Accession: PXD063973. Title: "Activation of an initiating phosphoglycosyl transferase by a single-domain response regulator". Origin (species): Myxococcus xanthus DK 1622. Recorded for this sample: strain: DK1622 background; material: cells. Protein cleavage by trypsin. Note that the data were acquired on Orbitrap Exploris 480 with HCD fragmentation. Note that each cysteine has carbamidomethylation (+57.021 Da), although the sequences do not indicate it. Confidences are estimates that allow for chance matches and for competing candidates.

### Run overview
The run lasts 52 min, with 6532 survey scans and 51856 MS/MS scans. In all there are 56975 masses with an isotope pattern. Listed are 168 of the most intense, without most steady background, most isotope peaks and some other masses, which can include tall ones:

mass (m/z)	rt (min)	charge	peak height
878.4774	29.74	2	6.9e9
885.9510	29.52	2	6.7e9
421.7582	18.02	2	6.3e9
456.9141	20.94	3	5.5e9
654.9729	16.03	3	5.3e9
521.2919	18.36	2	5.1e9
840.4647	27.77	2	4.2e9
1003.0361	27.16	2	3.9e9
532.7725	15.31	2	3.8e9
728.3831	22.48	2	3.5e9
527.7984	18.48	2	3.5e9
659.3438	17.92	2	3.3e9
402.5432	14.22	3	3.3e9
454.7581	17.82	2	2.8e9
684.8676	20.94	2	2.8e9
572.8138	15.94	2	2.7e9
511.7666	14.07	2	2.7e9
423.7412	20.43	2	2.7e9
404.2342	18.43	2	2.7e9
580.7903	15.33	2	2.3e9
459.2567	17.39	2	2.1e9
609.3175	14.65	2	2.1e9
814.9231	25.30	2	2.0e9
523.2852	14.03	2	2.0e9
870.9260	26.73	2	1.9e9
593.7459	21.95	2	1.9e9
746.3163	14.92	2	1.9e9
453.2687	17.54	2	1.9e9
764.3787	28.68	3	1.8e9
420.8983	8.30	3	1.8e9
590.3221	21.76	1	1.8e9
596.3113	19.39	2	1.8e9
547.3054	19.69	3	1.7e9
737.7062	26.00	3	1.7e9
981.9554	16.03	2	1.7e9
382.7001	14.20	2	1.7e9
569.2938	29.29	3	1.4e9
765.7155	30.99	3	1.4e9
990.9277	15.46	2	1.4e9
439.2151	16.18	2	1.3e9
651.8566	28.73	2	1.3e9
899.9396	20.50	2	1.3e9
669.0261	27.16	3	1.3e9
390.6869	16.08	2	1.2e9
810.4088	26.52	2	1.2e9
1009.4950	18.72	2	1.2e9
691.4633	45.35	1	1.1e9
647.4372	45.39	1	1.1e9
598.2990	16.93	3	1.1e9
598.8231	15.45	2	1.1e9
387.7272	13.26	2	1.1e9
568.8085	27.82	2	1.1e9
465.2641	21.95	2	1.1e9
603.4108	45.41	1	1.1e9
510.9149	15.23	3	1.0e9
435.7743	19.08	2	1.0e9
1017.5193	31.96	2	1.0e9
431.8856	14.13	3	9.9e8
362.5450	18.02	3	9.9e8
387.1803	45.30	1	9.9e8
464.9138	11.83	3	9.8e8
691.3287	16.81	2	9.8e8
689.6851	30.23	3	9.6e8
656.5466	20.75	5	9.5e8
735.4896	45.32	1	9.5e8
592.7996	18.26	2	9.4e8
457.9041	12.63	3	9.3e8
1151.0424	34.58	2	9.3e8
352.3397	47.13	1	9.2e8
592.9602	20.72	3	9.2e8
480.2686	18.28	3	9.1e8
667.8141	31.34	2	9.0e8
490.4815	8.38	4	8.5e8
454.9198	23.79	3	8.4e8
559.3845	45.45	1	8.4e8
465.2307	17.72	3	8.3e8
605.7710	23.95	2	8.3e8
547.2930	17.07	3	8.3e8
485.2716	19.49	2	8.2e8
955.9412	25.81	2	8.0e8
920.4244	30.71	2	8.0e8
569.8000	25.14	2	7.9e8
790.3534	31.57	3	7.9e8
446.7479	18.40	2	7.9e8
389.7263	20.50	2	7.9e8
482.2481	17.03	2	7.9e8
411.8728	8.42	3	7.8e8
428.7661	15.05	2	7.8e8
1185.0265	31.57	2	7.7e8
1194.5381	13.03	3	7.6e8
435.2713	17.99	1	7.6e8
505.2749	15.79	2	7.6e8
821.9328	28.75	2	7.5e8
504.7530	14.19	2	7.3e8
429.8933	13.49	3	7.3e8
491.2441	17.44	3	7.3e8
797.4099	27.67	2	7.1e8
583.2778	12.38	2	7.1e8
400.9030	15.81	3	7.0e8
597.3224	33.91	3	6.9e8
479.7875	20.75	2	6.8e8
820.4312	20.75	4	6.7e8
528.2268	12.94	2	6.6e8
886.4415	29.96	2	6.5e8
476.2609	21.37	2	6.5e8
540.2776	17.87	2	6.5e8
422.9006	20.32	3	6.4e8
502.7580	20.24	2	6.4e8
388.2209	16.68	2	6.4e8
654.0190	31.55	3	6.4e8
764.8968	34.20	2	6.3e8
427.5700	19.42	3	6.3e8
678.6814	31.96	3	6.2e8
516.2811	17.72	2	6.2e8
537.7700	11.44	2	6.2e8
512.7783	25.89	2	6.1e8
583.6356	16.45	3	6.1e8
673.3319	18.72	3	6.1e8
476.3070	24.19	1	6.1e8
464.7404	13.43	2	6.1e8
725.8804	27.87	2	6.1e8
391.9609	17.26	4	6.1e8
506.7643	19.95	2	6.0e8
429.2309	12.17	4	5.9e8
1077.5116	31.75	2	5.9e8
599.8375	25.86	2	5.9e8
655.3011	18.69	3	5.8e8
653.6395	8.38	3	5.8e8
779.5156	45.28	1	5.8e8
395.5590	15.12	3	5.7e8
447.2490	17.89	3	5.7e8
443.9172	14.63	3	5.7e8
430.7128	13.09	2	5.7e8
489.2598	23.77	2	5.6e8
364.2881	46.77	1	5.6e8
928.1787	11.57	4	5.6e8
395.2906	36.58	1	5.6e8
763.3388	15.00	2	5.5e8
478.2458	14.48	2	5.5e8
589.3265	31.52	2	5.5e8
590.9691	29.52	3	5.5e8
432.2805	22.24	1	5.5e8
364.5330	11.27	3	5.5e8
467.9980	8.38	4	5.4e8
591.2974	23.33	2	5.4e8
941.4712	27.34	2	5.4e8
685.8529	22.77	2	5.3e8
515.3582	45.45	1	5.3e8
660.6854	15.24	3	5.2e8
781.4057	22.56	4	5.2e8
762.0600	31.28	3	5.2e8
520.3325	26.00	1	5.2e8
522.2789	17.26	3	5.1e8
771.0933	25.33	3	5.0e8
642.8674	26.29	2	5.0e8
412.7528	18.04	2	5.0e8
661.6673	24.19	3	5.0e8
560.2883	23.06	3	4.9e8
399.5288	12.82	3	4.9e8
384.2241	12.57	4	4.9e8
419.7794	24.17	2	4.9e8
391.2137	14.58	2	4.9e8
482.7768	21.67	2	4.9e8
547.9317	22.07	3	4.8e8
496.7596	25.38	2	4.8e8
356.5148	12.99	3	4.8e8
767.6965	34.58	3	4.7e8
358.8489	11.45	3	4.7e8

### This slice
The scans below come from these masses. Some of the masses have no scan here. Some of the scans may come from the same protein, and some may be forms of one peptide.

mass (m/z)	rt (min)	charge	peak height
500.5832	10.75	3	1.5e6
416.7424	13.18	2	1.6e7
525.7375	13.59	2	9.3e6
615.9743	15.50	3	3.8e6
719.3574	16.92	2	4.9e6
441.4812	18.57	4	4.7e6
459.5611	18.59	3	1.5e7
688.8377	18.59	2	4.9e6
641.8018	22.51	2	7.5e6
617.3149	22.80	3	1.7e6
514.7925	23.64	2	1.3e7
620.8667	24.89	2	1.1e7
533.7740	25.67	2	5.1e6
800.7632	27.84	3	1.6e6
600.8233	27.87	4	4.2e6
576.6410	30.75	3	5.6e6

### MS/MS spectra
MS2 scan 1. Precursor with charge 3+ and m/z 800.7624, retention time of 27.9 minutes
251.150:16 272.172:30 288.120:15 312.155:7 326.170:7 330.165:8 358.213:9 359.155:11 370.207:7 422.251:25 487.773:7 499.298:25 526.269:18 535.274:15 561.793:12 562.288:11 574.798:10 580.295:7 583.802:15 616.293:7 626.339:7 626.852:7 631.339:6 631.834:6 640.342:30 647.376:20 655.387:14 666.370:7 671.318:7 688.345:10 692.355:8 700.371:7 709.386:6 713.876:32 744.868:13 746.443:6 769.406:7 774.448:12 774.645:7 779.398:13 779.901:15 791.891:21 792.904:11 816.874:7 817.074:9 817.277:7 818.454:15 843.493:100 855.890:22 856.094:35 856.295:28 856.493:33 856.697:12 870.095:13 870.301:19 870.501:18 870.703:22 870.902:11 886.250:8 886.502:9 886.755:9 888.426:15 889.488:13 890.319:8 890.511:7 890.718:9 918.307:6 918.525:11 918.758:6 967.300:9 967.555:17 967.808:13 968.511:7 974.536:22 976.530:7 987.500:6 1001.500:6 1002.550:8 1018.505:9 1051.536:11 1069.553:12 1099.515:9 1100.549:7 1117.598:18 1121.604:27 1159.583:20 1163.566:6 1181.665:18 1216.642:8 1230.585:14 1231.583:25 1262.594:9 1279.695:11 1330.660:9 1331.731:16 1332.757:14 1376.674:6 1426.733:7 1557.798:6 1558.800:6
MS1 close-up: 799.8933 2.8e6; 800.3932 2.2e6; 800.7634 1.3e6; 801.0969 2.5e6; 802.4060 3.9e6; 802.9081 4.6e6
Best candidate: LHTPHGPVETPIFMPVGTVGSVK
Chance of being right: 0.90
Alternatives: none in contention
Source protein: Queuine tRNA-ribosyltransferase (tgt, Q1D3B4)
Ion assignments:
y9 843.493
b13++ 713.876
b12++ 640.342
y11 1121.604
y9++ 422.251
y10 974.536
y7 647.376
b10-H2O++ 526.269
y13 1331.731
b2 251.150
b14++ M+1 779.901
b10++ 535.274
b11++ 583.802
b14++ 779.398
b10 1069.553
b10-H2O 1051.536
b12 1279.695
b11-H2O++ 574.798
internal-PIF 358.213
internal-VET 330.165
b13 1426.733
y19++ 976.530
internal-PVE 326.170
y13++ 666.370
b9 968.511
internal-VET-H2O 312.155
y10++ 487.773
b14 M+1 1558.800
y8 746.443
b14 1557.798
b12-H2O++ 631.339

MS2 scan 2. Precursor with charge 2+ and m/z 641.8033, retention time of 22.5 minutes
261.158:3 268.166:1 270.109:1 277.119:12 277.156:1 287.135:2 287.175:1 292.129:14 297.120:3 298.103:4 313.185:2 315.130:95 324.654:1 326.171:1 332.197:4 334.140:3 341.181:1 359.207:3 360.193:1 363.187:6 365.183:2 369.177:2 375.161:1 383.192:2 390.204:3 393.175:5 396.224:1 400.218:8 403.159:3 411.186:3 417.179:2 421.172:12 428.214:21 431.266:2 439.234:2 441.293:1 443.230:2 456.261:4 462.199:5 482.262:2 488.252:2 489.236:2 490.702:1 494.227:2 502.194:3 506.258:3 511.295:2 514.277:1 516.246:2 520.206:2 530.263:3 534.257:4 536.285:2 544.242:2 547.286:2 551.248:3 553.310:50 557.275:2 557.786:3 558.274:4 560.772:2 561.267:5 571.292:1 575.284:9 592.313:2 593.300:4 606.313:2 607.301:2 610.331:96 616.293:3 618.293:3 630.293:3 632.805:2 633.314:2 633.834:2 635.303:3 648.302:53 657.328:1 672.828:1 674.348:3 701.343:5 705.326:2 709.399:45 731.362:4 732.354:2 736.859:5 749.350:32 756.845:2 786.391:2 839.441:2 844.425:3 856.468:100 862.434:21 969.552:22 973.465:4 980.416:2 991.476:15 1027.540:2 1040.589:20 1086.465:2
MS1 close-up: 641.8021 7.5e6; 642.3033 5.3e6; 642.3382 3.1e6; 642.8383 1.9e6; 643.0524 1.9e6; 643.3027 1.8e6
Best candidate: SGFELTPGMSEK
Chance of being right: 0.99
Alternatives: none in contention
Source protein: Fused isobutyryl-CoA mutase (icmF, Q1DA41)
Ion assignments:
y6 648.302
y7 749.350
y8 862.434
y9 991.476
b3 292.129
b4 421.172
y3 363.187
a4 393.175
y10-NH3++ 561.267
y9-H2O 973.465
b5 534.257
y6-H2O 630.293
y5 551.248
b4-H2O 403.159
a5 506.258
internal-GFE 334.140
internal-PGMSE 502.194
y8-H2O 844.425
internal-FEL 390.204
b6 635.303
y4 494.227
b5-H2O 516.246
b7 732.354
y10-H2O++ 560.772
y6++ 324.654

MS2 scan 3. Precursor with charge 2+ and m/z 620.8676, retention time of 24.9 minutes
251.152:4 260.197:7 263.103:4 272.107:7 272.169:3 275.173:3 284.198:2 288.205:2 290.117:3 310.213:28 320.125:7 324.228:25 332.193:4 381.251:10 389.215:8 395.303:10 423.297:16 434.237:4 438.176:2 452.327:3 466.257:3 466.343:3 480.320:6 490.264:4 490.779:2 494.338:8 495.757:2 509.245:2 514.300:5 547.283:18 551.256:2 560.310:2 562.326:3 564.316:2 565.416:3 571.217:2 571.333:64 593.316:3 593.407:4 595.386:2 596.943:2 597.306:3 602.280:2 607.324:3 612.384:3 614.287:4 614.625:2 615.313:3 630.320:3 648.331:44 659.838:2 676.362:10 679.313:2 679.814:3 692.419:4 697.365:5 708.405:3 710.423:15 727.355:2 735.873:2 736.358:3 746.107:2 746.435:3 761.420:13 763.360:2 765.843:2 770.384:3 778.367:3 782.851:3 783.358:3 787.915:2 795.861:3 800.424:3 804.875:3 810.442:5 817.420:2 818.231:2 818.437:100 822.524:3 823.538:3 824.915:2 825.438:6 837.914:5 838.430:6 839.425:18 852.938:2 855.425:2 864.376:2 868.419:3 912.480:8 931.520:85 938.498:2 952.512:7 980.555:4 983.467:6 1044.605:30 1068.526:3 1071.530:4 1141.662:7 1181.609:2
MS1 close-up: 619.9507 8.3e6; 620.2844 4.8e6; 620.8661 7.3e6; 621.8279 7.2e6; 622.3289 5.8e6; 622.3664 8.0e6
Best candidate: VPILGITGTGGAGK
Chance of being right: 0.99
Alternatives: none in contention
Source protein: Fused isobutyryl-CoA mutase (icmF, Q1DA41)
Ion assignments:
y10 818.437
y11 931.520
y13++ 571.333
y8 648.331
y12 1044.605
b3 310.213
internal-PIL 324.228
y7 547.283
b4 423.297
y9 761.420
a4 395.303
internal-PILG 381.251
internal-PILGI 494.338
y5 389.215
y13 1141.662
b5 480.320
y6 490.264
y4 332.193
b6 593.407
a5 452.327
y10-H2O 800.424
y3 275.173
y8-H2O 630.320
y13-H2O++ 562.326
internal-ILG 284.198
internal-PILGIT 595.386
Probable co-eluting peptide: DFGLLHNADLK, charge 2, m/z 621.83; its peaks: y2 260.197, b2 263.103, b3 320.125, y6 697.365, y7 810.442, y9 980.555

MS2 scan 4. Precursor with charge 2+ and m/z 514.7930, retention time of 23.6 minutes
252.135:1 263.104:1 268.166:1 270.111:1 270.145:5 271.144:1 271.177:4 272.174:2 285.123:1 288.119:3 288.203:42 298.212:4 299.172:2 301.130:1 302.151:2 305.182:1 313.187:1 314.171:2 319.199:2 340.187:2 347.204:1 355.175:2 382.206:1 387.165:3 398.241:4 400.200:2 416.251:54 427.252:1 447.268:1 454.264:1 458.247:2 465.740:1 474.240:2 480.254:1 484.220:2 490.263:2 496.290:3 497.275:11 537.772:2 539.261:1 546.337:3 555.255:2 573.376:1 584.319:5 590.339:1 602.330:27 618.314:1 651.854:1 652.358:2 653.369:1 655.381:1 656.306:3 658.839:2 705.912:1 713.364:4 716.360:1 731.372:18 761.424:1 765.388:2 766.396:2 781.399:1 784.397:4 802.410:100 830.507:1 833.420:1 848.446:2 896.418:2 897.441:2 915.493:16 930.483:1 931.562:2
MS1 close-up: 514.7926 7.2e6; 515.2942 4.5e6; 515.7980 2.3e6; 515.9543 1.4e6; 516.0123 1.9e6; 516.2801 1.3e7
Best candidate: LLAEWPATK
Chance of being right: 0.99
Alternatives: none in contention
Source protein: Fused isobutyryl-CoA mutase (icmF, Q1DA41)
Ion assignments:
y7 802.410
y4 416.251
y5 602.330
y6 731.372
y8 915.493
y5-H2O 584.319
internal-PAT 270.145
b3 298.212
y4-H2O 398.241
y7-H2O 784.397
y6-H2O 713.364
internal-AEW 387.165
internal-AEWP 484.220
y3 319.199
internal-LAE 314.171
internal-WPA 355.175
y8++ 458.247
internal-PAT-H2O 252.135
b4 427.252

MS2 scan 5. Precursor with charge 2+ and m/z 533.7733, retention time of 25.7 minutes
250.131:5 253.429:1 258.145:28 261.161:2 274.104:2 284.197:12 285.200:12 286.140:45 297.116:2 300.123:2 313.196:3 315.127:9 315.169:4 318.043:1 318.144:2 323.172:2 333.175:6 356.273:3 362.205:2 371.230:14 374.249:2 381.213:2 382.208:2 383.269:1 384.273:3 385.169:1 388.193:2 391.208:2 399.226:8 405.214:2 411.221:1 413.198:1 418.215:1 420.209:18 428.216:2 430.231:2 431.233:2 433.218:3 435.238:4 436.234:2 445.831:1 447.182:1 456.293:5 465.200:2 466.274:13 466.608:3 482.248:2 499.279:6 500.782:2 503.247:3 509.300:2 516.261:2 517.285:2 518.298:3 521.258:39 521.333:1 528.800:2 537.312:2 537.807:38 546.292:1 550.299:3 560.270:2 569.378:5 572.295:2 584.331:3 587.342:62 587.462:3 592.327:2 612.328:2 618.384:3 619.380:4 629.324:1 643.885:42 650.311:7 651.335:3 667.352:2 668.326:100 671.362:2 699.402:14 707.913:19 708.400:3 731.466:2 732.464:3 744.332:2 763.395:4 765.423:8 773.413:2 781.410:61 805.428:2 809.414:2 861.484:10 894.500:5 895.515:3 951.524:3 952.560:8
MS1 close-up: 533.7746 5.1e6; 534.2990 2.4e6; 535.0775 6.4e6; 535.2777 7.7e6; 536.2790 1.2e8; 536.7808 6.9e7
Best candidate: N(+0.98)GLLFTSEGK
Chance of being right: 0.99
Alternatives: none in contention
Source protein: Queuine tRNA-ribosyltransferase (tgt, Q1D3B4)
Ion assignments:
y6 668.326
y7 781.410
b3 286.140
y5 521.258
a3 258.145
y4 420.209
a4 371.230
internal-GLL 284.197
b4 399.226
y6-H2O 650.311
y3 333.175
y8 894.500
y3-H2O 315.169
y7-H2O 763.395
y9 951.524
a5 518.298
y5-H2O 503.247
y7++ 391.208
internal-FTSE 465.200
internal-LF 261.161
b4-H2O 381.213
internal-SEG 274.104
b5 546.292
b6-H2O 629.324

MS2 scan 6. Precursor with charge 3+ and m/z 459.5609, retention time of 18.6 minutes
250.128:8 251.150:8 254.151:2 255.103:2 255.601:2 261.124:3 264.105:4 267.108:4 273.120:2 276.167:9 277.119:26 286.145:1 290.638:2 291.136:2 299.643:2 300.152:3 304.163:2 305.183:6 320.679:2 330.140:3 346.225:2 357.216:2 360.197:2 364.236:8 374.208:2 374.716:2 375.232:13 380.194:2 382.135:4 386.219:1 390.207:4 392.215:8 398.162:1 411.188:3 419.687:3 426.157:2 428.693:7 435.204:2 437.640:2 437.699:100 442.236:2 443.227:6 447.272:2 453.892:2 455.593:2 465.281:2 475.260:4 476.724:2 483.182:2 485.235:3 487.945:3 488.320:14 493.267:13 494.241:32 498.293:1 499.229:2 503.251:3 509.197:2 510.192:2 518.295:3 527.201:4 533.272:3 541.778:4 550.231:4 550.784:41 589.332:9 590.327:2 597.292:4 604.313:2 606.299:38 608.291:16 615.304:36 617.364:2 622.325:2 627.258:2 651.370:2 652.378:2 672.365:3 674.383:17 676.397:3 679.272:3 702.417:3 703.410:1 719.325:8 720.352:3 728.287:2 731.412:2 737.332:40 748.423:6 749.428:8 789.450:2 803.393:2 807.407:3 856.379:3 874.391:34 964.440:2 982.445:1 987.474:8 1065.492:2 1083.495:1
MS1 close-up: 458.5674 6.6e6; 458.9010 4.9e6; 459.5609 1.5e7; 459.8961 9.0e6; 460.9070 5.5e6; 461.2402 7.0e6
Best candidate: FELLHEDTSGTK
Chance of being right: 0.99
Alternatives: none in contention
Source protein: Queuine tRNA-ribosyltransferase (tgt, Q1D3B4)
Ion assignments:
y8++ 437.699
y10++ 550.784
y7 737.332
y11-H2O++ 606.299
y11++ 615.304
y8 874.391
y9++ 494.241
b2 277.119
y6 608.291
y5 493.267
internal-LLH 364.236
internal-LH 251.150
y4 392.215
y9 987.474
y7-H2O 719.325
y8-H2O++ 428.693
y3 305.183
internal-HE 267.108
internal-HED 382.135
y10-H2O++ 541.778
b3 390.207
y9-H2O++ 485.235
y8-H2O 856.379
internal-LHE 380.194
y4-H2O 374.208
internal-HEDT 483.182
b5++ 320.679
Probable co-eluting peptide: CGAHTVPYIEVK, charge 3, m/z 458.57; its peaks: b4 426.157, b5 527.201, y5 651.370, y6 748.423

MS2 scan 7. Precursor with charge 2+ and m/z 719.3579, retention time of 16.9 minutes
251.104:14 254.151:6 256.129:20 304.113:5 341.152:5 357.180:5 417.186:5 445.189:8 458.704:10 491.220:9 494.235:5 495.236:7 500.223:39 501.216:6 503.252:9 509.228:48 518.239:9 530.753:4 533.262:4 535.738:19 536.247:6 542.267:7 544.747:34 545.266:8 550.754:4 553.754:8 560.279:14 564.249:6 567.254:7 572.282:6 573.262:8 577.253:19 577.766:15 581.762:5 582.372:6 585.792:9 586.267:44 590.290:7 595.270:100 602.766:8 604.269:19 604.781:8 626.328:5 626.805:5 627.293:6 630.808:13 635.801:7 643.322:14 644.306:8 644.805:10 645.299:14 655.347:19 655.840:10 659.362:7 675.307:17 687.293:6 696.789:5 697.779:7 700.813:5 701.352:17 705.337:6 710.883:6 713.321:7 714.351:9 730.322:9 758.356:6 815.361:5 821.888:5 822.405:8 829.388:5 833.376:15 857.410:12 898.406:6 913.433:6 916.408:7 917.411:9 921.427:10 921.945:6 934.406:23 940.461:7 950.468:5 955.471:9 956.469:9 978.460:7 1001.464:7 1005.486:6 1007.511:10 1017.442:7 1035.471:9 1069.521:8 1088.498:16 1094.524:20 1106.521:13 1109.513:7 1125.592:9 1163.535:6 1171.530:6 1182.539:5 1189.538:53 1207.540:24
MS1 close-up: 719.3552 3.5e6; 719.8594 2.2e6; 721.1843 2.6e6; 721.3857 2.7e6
Best candidate: unknown

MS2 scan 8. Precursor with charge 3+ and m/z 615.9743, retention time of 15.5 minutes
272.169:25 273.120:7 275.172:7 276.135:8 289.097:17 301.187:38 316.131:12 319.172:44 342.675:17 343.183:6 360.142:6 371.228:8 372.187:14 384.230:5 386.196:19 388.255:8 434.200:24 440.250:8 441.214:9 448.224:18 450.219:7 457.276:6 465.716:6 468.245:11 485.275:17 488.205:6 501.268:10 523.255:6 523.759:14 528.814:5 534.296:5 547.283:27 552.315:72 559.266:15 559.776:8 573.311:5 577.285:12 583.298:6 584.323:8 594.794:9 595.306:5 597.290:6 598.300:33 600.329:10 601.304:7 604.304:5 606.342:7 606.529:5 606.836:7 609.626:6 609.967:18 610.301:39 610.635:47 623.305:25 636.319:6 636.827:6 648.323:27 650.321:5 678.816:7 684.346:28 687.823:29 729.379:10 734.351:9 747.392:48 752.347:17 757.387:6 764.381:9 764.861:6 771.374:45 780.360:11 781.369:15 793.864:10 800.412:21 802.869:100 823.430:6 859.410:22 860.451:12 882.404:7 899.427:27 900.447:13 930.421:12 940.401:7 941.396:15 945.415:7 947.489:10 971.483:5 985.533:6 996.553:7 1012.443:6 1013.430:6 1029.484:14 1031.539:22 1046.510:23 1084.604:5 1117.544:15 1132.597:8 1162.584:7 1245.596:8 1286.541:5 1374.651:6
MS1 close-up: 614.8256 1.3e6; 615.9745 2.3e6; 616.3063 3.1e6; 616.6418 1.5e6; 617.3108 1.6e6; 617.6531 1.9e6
Best candidate: KITEEGAAFQSHLDGSR
Chance of being right: 0.99
Alternatives: none in contention
Source protein: Queuine tRNA-ribosyltransferase (tgt, Q1D3B4)
Ion assignments:
y15++ 802.869
precursor-NH3+++ M+1 610.635
y7 771.374
y3 319.172
precursor-NH3+++ 610.301
y13++ 687.823
y6 684.346
y5 547.283
y8 899.427
y12++ 623.305
y4 434.200
y9 1046.510
y16++ 859.410
b8 800.412
y7++ 386.196
precursor-H2O+++ 609.967
y14++ 752.347
y6++ 342.675
y10 1117.544
y10++ 559.266
y9-NH3 1029.484
y9++ 523.759
b9 947.489
y15-H2O++ 793.864
b7 729.379
b14++ 764.381
y11++ 594.794
y8-H2O++ 441.214
internal-FQ 276.135
y12 1245.596
y13-H2O++ 678.816
b11 1162.584
y8-NH3 882.404
y8++ 450.219
y13 1374.651
b5-H2O 583.298
internal-TEE 360.142
b12++ 650.321

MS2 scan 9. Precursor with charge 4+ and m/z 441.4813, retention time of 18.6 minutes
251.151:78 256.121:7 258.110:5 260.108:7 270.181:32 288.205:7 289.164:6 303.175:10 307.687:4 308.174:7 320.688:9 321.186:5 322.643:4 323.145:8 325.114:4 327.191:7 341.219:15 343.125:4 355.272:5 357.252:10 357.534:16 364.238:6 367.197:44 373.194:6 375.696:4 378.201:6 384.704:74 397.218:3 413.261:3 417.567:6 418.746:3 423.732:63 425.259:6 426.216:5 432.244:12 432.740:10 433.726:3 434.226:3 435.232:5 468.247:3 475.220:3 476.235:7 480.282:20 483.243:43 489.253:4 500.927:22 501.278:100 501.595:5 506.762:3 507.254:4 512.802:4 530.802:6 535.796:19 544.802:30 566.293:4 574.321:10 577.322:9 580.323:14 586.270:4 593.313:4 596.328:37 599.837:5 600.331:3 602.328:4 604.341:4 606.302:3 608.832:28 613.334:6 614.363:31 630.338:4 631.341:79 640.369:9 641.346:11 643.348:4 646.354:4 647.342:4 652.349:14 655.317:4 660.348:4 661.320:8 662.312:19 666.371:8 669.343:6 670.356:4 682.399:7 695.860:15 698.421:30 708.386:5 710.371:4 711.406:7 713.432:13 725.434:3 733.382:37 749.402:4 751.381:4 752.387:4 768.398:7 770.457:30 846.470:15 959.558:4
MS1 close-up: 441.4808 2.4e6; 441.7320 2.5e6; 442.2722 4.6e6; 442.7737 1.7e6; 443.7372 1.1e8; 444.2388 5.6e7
Best candidate: LMQSSGAEIIHLGHNR
Chance of being right: 0.99
Alternatives: none in contention
Source protein: Fused isobutyryl-CoA mutase (icmF, Q1DA41)
Ion assignments:
y7++ 423.732
y6++ 367.197
y4 483.243
y6 733.382
y5 596.328
y9++ 544.802
y11++ 608.832
y8++ 480.282
y9-H2O++ 535.796
y13++ 695.860
y7 846.470
y10++ 580.323
y12++ 652.349
internal-HLG 308.174
b13++ 669.343
b3 373.194
y2 289.164
y11-H2O++ 599.837
y3 426.216
internal-GAE 258.110
y12+++ 435.232
b13-H2O++ 660.348
y12-H2O++ 643.348
y8 959.558
b6-H2O 586.270
y14-NH3++ 751.381

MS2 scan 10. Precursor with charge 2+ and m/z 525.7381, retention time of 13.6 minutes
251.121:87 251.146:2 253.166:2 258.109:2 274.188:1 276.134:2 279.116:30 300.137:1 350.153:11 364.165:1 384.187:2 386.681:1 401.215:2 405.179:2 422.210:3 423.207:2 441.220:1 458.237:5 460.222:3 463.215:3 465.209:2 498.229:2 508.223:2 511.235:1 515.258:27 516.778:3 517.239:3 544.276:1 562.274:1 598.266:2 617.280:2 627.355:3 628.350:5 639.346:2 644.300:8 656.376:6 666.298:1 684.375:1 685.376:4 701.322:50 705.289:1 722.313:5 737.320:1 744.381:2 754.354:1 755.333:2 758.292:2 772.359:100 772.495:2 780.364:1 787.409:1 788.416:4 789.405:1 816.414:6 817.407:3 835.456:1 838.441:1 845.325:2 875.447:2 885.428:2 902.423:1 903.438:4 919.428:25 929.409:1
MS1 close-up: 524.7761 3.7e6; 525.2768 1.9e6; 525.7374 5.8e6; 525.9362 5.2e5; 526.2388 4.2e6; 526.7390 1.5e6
Best candidate: MFAGEGGPER
Chance of being right: 0.99
Alternatives: none in contention
Source protein: Fused isobutyryl-CoA mutase (icmF, Q1DA41)
Ion assignments:
y8 772.359
a2 251.121
y7 701.322
b2 279.116
y5 515.258
y9 919.428
b3 350.153
y6 644.300
y4 458.237
y9++ 460.222
y3 401.215
y3-NH3 384.187
internal-FAG 276.134
internal-AGE 258.109
y8-NH3 755.333
y5-NH3 498.229
internal-FAGE 405.179
y8-H2O 754.354
y8++ 386.681
Probable co-eluting peptide: EHHVNLSCSFCGK, charge 3, m/z 525.57; its peaks: y3 364.165, y4 511.235, y5 598.266, b5 617.280, y6 758.292, y7 845.325

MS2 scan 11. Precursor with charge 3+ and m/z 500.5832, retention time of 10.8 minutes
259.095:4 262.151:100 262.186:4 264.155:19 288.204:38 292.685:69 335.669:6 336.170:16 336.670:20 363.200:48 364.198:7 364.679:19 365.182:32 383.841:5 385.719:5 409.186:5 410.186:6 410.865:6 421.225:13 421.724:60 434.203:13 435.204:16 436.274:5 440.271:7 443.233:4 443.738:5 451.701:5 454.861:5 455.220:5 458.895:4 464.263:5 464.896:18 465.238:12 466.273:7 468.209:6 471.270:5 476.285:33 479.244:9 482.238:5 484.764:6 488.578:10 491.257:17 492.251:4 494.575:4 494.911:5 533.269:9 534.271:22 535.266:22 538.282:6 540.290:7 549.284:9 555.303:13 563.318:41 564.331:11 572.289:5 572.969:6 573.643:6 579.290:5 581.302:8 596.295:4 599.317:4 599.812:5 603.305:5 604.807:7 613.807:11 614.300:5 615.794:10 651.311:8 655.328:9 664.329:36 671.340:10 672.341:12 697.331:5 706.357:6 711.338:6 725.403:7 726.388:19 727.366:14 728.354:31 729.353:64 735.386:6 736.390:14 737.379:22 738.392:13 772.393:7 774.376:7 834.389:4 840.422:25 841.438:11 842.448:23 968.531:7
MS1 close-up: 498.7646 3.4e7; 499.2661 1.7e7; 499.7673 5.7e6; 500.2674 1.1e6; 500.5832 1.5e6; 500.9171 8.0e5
Best candidate: ATTEEKNYSITSR
Chance of being right: 0.99
Alternatives: none in contention
Source protein: Fused isobutyryl-CoA mutase (icmF, Q1DA41)
Ion assignments:
y2 262.151
y3 363.200
y5 563.318
y11++ 664.329
y4 476.285
y7 840.422
y6 726.388
internal-YSIT 465.238
y10++ 613.807
y11-H2O++ 655.328
y9++ 549.284
y8 968.531
b7 774.376
y10-H2O++ 604.807
y8++ 484.764
precursor-NH3+++ 494.911
precursor-H2O+++ 494.575

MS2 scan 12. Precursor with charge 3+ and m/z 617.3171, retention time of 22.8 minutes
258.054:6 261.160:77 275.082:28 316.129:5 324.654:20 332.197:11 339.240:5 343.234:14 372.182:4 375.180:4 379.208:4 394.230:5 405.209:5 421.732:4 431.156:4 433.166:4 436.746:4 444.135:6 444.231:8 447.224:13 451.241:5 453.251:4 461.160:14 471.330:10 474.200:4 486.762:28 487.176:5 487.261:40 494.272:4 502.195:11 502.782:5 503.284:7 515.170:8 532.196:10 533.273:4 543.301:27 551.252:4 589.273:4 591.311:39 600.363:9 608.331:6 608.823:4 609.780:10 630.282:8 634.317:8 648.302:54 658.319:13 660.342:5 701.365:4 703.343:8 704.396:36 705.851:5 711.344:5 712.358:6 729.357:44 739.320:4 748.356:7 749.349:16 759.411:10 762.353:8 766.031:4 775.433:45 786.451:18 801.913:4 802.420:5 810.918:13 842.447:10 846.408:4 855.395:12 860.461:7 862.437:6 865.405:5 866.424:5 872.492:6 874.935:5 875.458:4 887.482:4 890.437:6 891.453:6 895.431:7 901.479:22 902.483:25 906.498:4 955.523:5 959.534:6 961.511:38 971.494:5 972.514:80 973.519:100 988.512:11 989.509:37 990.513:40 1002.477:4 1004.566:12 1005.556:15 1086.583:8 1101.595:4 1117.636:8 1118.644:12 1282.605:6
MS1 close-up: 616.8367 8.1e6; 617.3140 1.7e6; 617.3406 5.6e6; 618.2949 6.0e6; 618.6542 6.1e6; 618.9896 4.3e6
Relative to scan 2, the neutral mass is about 567.34 Da heavier. Shared peaks include scan 2's y5, y6, y6++, y7 and y8. Moved by the same mass: scan 2's b4 to 988.512 (b10 here), b5 to 1101.595 (b11 here).
Best candidate: TGAPLKSGFELTPGMSEK
Chance of being right: 0.90
Alternatives: none in contention
Source protein: Fused isobutyryl-CoA mutase (icmF, Q1DA41)
Ion assignments:
y6 648.302
y6++ 324.654
y7 749.349
y15++ 810.918
b10 988.512
b9-NH3 842.447
y12 1282.605
y8 862.437
y13++ 705.851
b10-NH3 971.494
y15-H2O++ M+1 802.420
y15-H2O++ 801.913
y5 551.252
y7++ 375.180
b11 1101.595
Probable co-eluting peptide: CNWAISVTER, charge 2, m/z 618.30; its peaks: b2 275.082, y3 405.209, b3 461.160, b4 532.196, y5 591.311, y6 704.396, y7 775.433, y8 961.511

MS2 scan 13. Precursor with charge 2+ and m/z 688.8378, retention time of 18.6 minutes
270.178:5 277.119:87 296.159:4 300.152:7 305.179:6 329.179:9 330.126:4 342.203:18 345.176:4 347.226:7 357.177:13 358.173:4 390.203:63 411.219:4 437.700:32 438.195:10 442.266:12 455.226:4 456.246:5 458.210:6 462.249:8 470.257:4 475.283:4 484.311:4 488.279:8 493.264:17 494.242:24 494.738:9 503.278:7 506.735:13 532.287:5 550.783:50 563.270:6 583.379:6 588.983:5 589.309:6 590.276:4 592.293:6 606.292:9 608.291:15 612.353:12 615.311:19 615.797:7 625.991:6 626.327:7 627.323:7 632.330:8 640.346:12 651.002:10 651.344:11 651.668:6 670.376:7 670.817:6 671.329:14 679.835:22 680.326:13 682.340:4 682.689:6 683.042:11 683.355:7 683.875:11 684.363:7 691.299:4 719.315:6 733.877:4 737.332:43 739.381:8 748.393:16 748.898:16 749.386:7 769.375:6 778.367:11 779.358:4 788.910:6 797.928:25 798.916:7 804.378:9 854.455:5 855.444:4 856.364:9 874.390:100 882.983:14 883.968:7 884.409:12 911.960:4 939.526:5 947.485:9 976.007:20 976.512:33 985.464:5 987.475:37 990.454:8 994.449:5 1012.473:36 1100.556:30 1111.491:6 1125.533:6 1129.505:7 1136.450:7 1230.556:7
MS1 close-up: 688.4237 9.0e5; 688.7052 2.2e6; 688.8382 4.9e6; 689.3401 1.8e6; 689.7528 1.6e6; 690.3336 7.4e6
The same neutral mass as scan 6, at another charge and at about the same time. Shared peaks include that scan's y6, y7, y8, y8++, y9, y9++, y10++ and y11++.
Best candidate: FELLHEDTSGTK
Chance of being right: 0.99
Alternatives: none in contention
Source protein: Queuine tRNA-ribosyltransferase (tgt, Q1D3B4)
Ion assignments:
y8 874.390
b2 277.119
b3 390.203
y10++ 550.783
y7 737.332
y9 987.475
y8++ 437.700
y10 1100.556
y9++ 494.242
precursor-H2O++ 679.835
y11++ 615.311
y5 493.264
y6 608.291
precursor-NH3++ 680.326
b7 884.409
b5 640.346
a5 612.353
y11-H2O++ 606.292
y8-H2O 856.364
b11++ 615.797
b11 1230.556
b10 1129.505
b4 503.278
b6 769.375
y3 305.179
y7-H2O 719.315
b10-H2O 1111.491
b8 985.464
y6-H2O 590.276

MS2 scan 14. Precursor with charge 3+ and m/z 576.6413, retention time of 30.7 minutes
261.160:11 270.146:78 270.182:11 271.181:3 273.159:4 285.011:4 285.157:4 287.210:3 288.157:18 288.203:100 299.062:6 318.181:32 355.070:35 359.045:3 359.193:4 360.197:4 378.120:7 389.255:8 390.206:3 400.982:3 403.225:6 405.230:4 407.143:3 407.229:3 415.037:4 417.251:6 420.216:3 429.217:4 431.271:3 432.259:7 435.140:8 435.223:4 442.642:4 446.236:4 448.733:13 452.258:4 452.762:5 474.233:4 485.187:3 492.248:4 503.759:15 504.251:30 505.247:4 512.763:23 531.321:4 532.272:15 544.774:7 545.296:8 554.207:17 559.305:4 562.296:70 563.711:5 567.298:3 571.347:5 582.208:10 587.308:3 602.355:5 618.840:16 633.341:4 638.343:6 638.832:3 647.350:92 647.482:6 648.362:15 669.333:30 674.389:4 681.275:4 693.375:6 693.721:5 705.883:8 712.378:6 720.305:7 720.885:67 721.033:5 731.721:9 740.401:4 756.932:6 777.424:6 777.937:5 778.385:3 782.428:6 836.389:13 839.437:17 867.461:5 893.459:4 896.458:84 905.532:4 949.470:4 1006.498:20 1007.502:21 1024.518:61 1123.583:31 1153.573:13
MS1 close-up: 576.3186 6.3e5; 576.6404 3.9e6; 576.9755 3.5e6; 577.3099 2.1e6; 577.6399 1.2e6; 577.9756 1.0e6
Best candidate: SSLFGIVQGGLHEDLR
Chance of being right: 0.99
Alternatives: none in contention
Source protein: Queuine tRNA-ribosyltransferase (tgt, Q1D3B4)
Ion assignments:
y2 288.203
y12++ 647.350
y8 896.458
b3-H2O 270.146
y10++ 562.296
y13++ 720.885
y9 1024.518
internal-LFG 318.181
y10 1123.583
y5 669.333
y9-NH3++ 504.251
y9++ 512.763
y9-NH3 1007.502
y9-H2O 1006.498
b3 288.157
y7 839.437
y11++ 618.840
y4 532.272
y9-H2O++ 503.759
y8++ 448.733
internal-LF 261.160
internal-GIV 270.182
y3 403.225
internal-FGIV 417.251
y13-NH3++ 712.378
y12-H2O++ 638.343
y14++ 777.424
internal-VQG 285.157
b5-H2O 474.233
b4 435.223
b5 492.248
y12-NH3++ 638.832
a4 407.229

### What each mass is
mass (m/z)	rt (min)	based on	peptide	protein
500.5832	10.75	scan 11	ATTEEKNYSITSR	icmF
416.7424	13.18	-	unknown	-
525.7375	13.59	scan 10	MFAGEGGPER	icmF
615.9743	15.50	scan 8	KITEEGAAFQSHLDGSR	tgt
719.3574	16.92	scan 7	unknown	-
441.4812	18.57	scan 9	LMQSSGAEIIHLGHNR	icmF
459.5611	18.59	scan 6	FELLHEDTSGTK	tgt
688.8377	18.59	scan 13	FELLHEDTSGTK	tgt
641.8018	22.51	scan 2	SGFELTPGMSEK	icmF
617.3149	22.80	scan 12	TGAPLKSGFELTPGMSEK	icmF
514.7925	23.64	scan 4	LLAEWPATK	icmF
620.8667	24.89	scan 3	VPILGITGTGGAGK	icmF
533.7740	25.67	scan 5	N(+0.98)GLLFTSEGK	tgt
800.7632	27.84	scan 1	LHTPHGPVETPIFMPVGTVGSVK	tgt
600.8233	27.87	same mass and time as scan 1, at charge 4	LHTPHGPVETPIFMPVGTVGSVK	tgt
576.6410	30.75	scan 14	SSLFGIVQGGLHEDLR	tgt

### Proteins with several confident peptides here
- Scans 1, 5, 6, 8, 13 and 14: 5 peptides of Queuine tRNA-ribosyltransferase (tgt, Q1D3B4). These scans cover residues 4-15, 21-43, 107-123, 182-197 and 276-285 of its 378 residues.
- Scans 2, 3, 4, 9, 10, 11 and 12: 7 peptides of Fused isobutyryl-CoA mutase (icmF, Q1DA41). These scans cover residues 41-56, 203-216, 412-429, 530-538, 615-624 and 1084-1096 of its 1155 residues.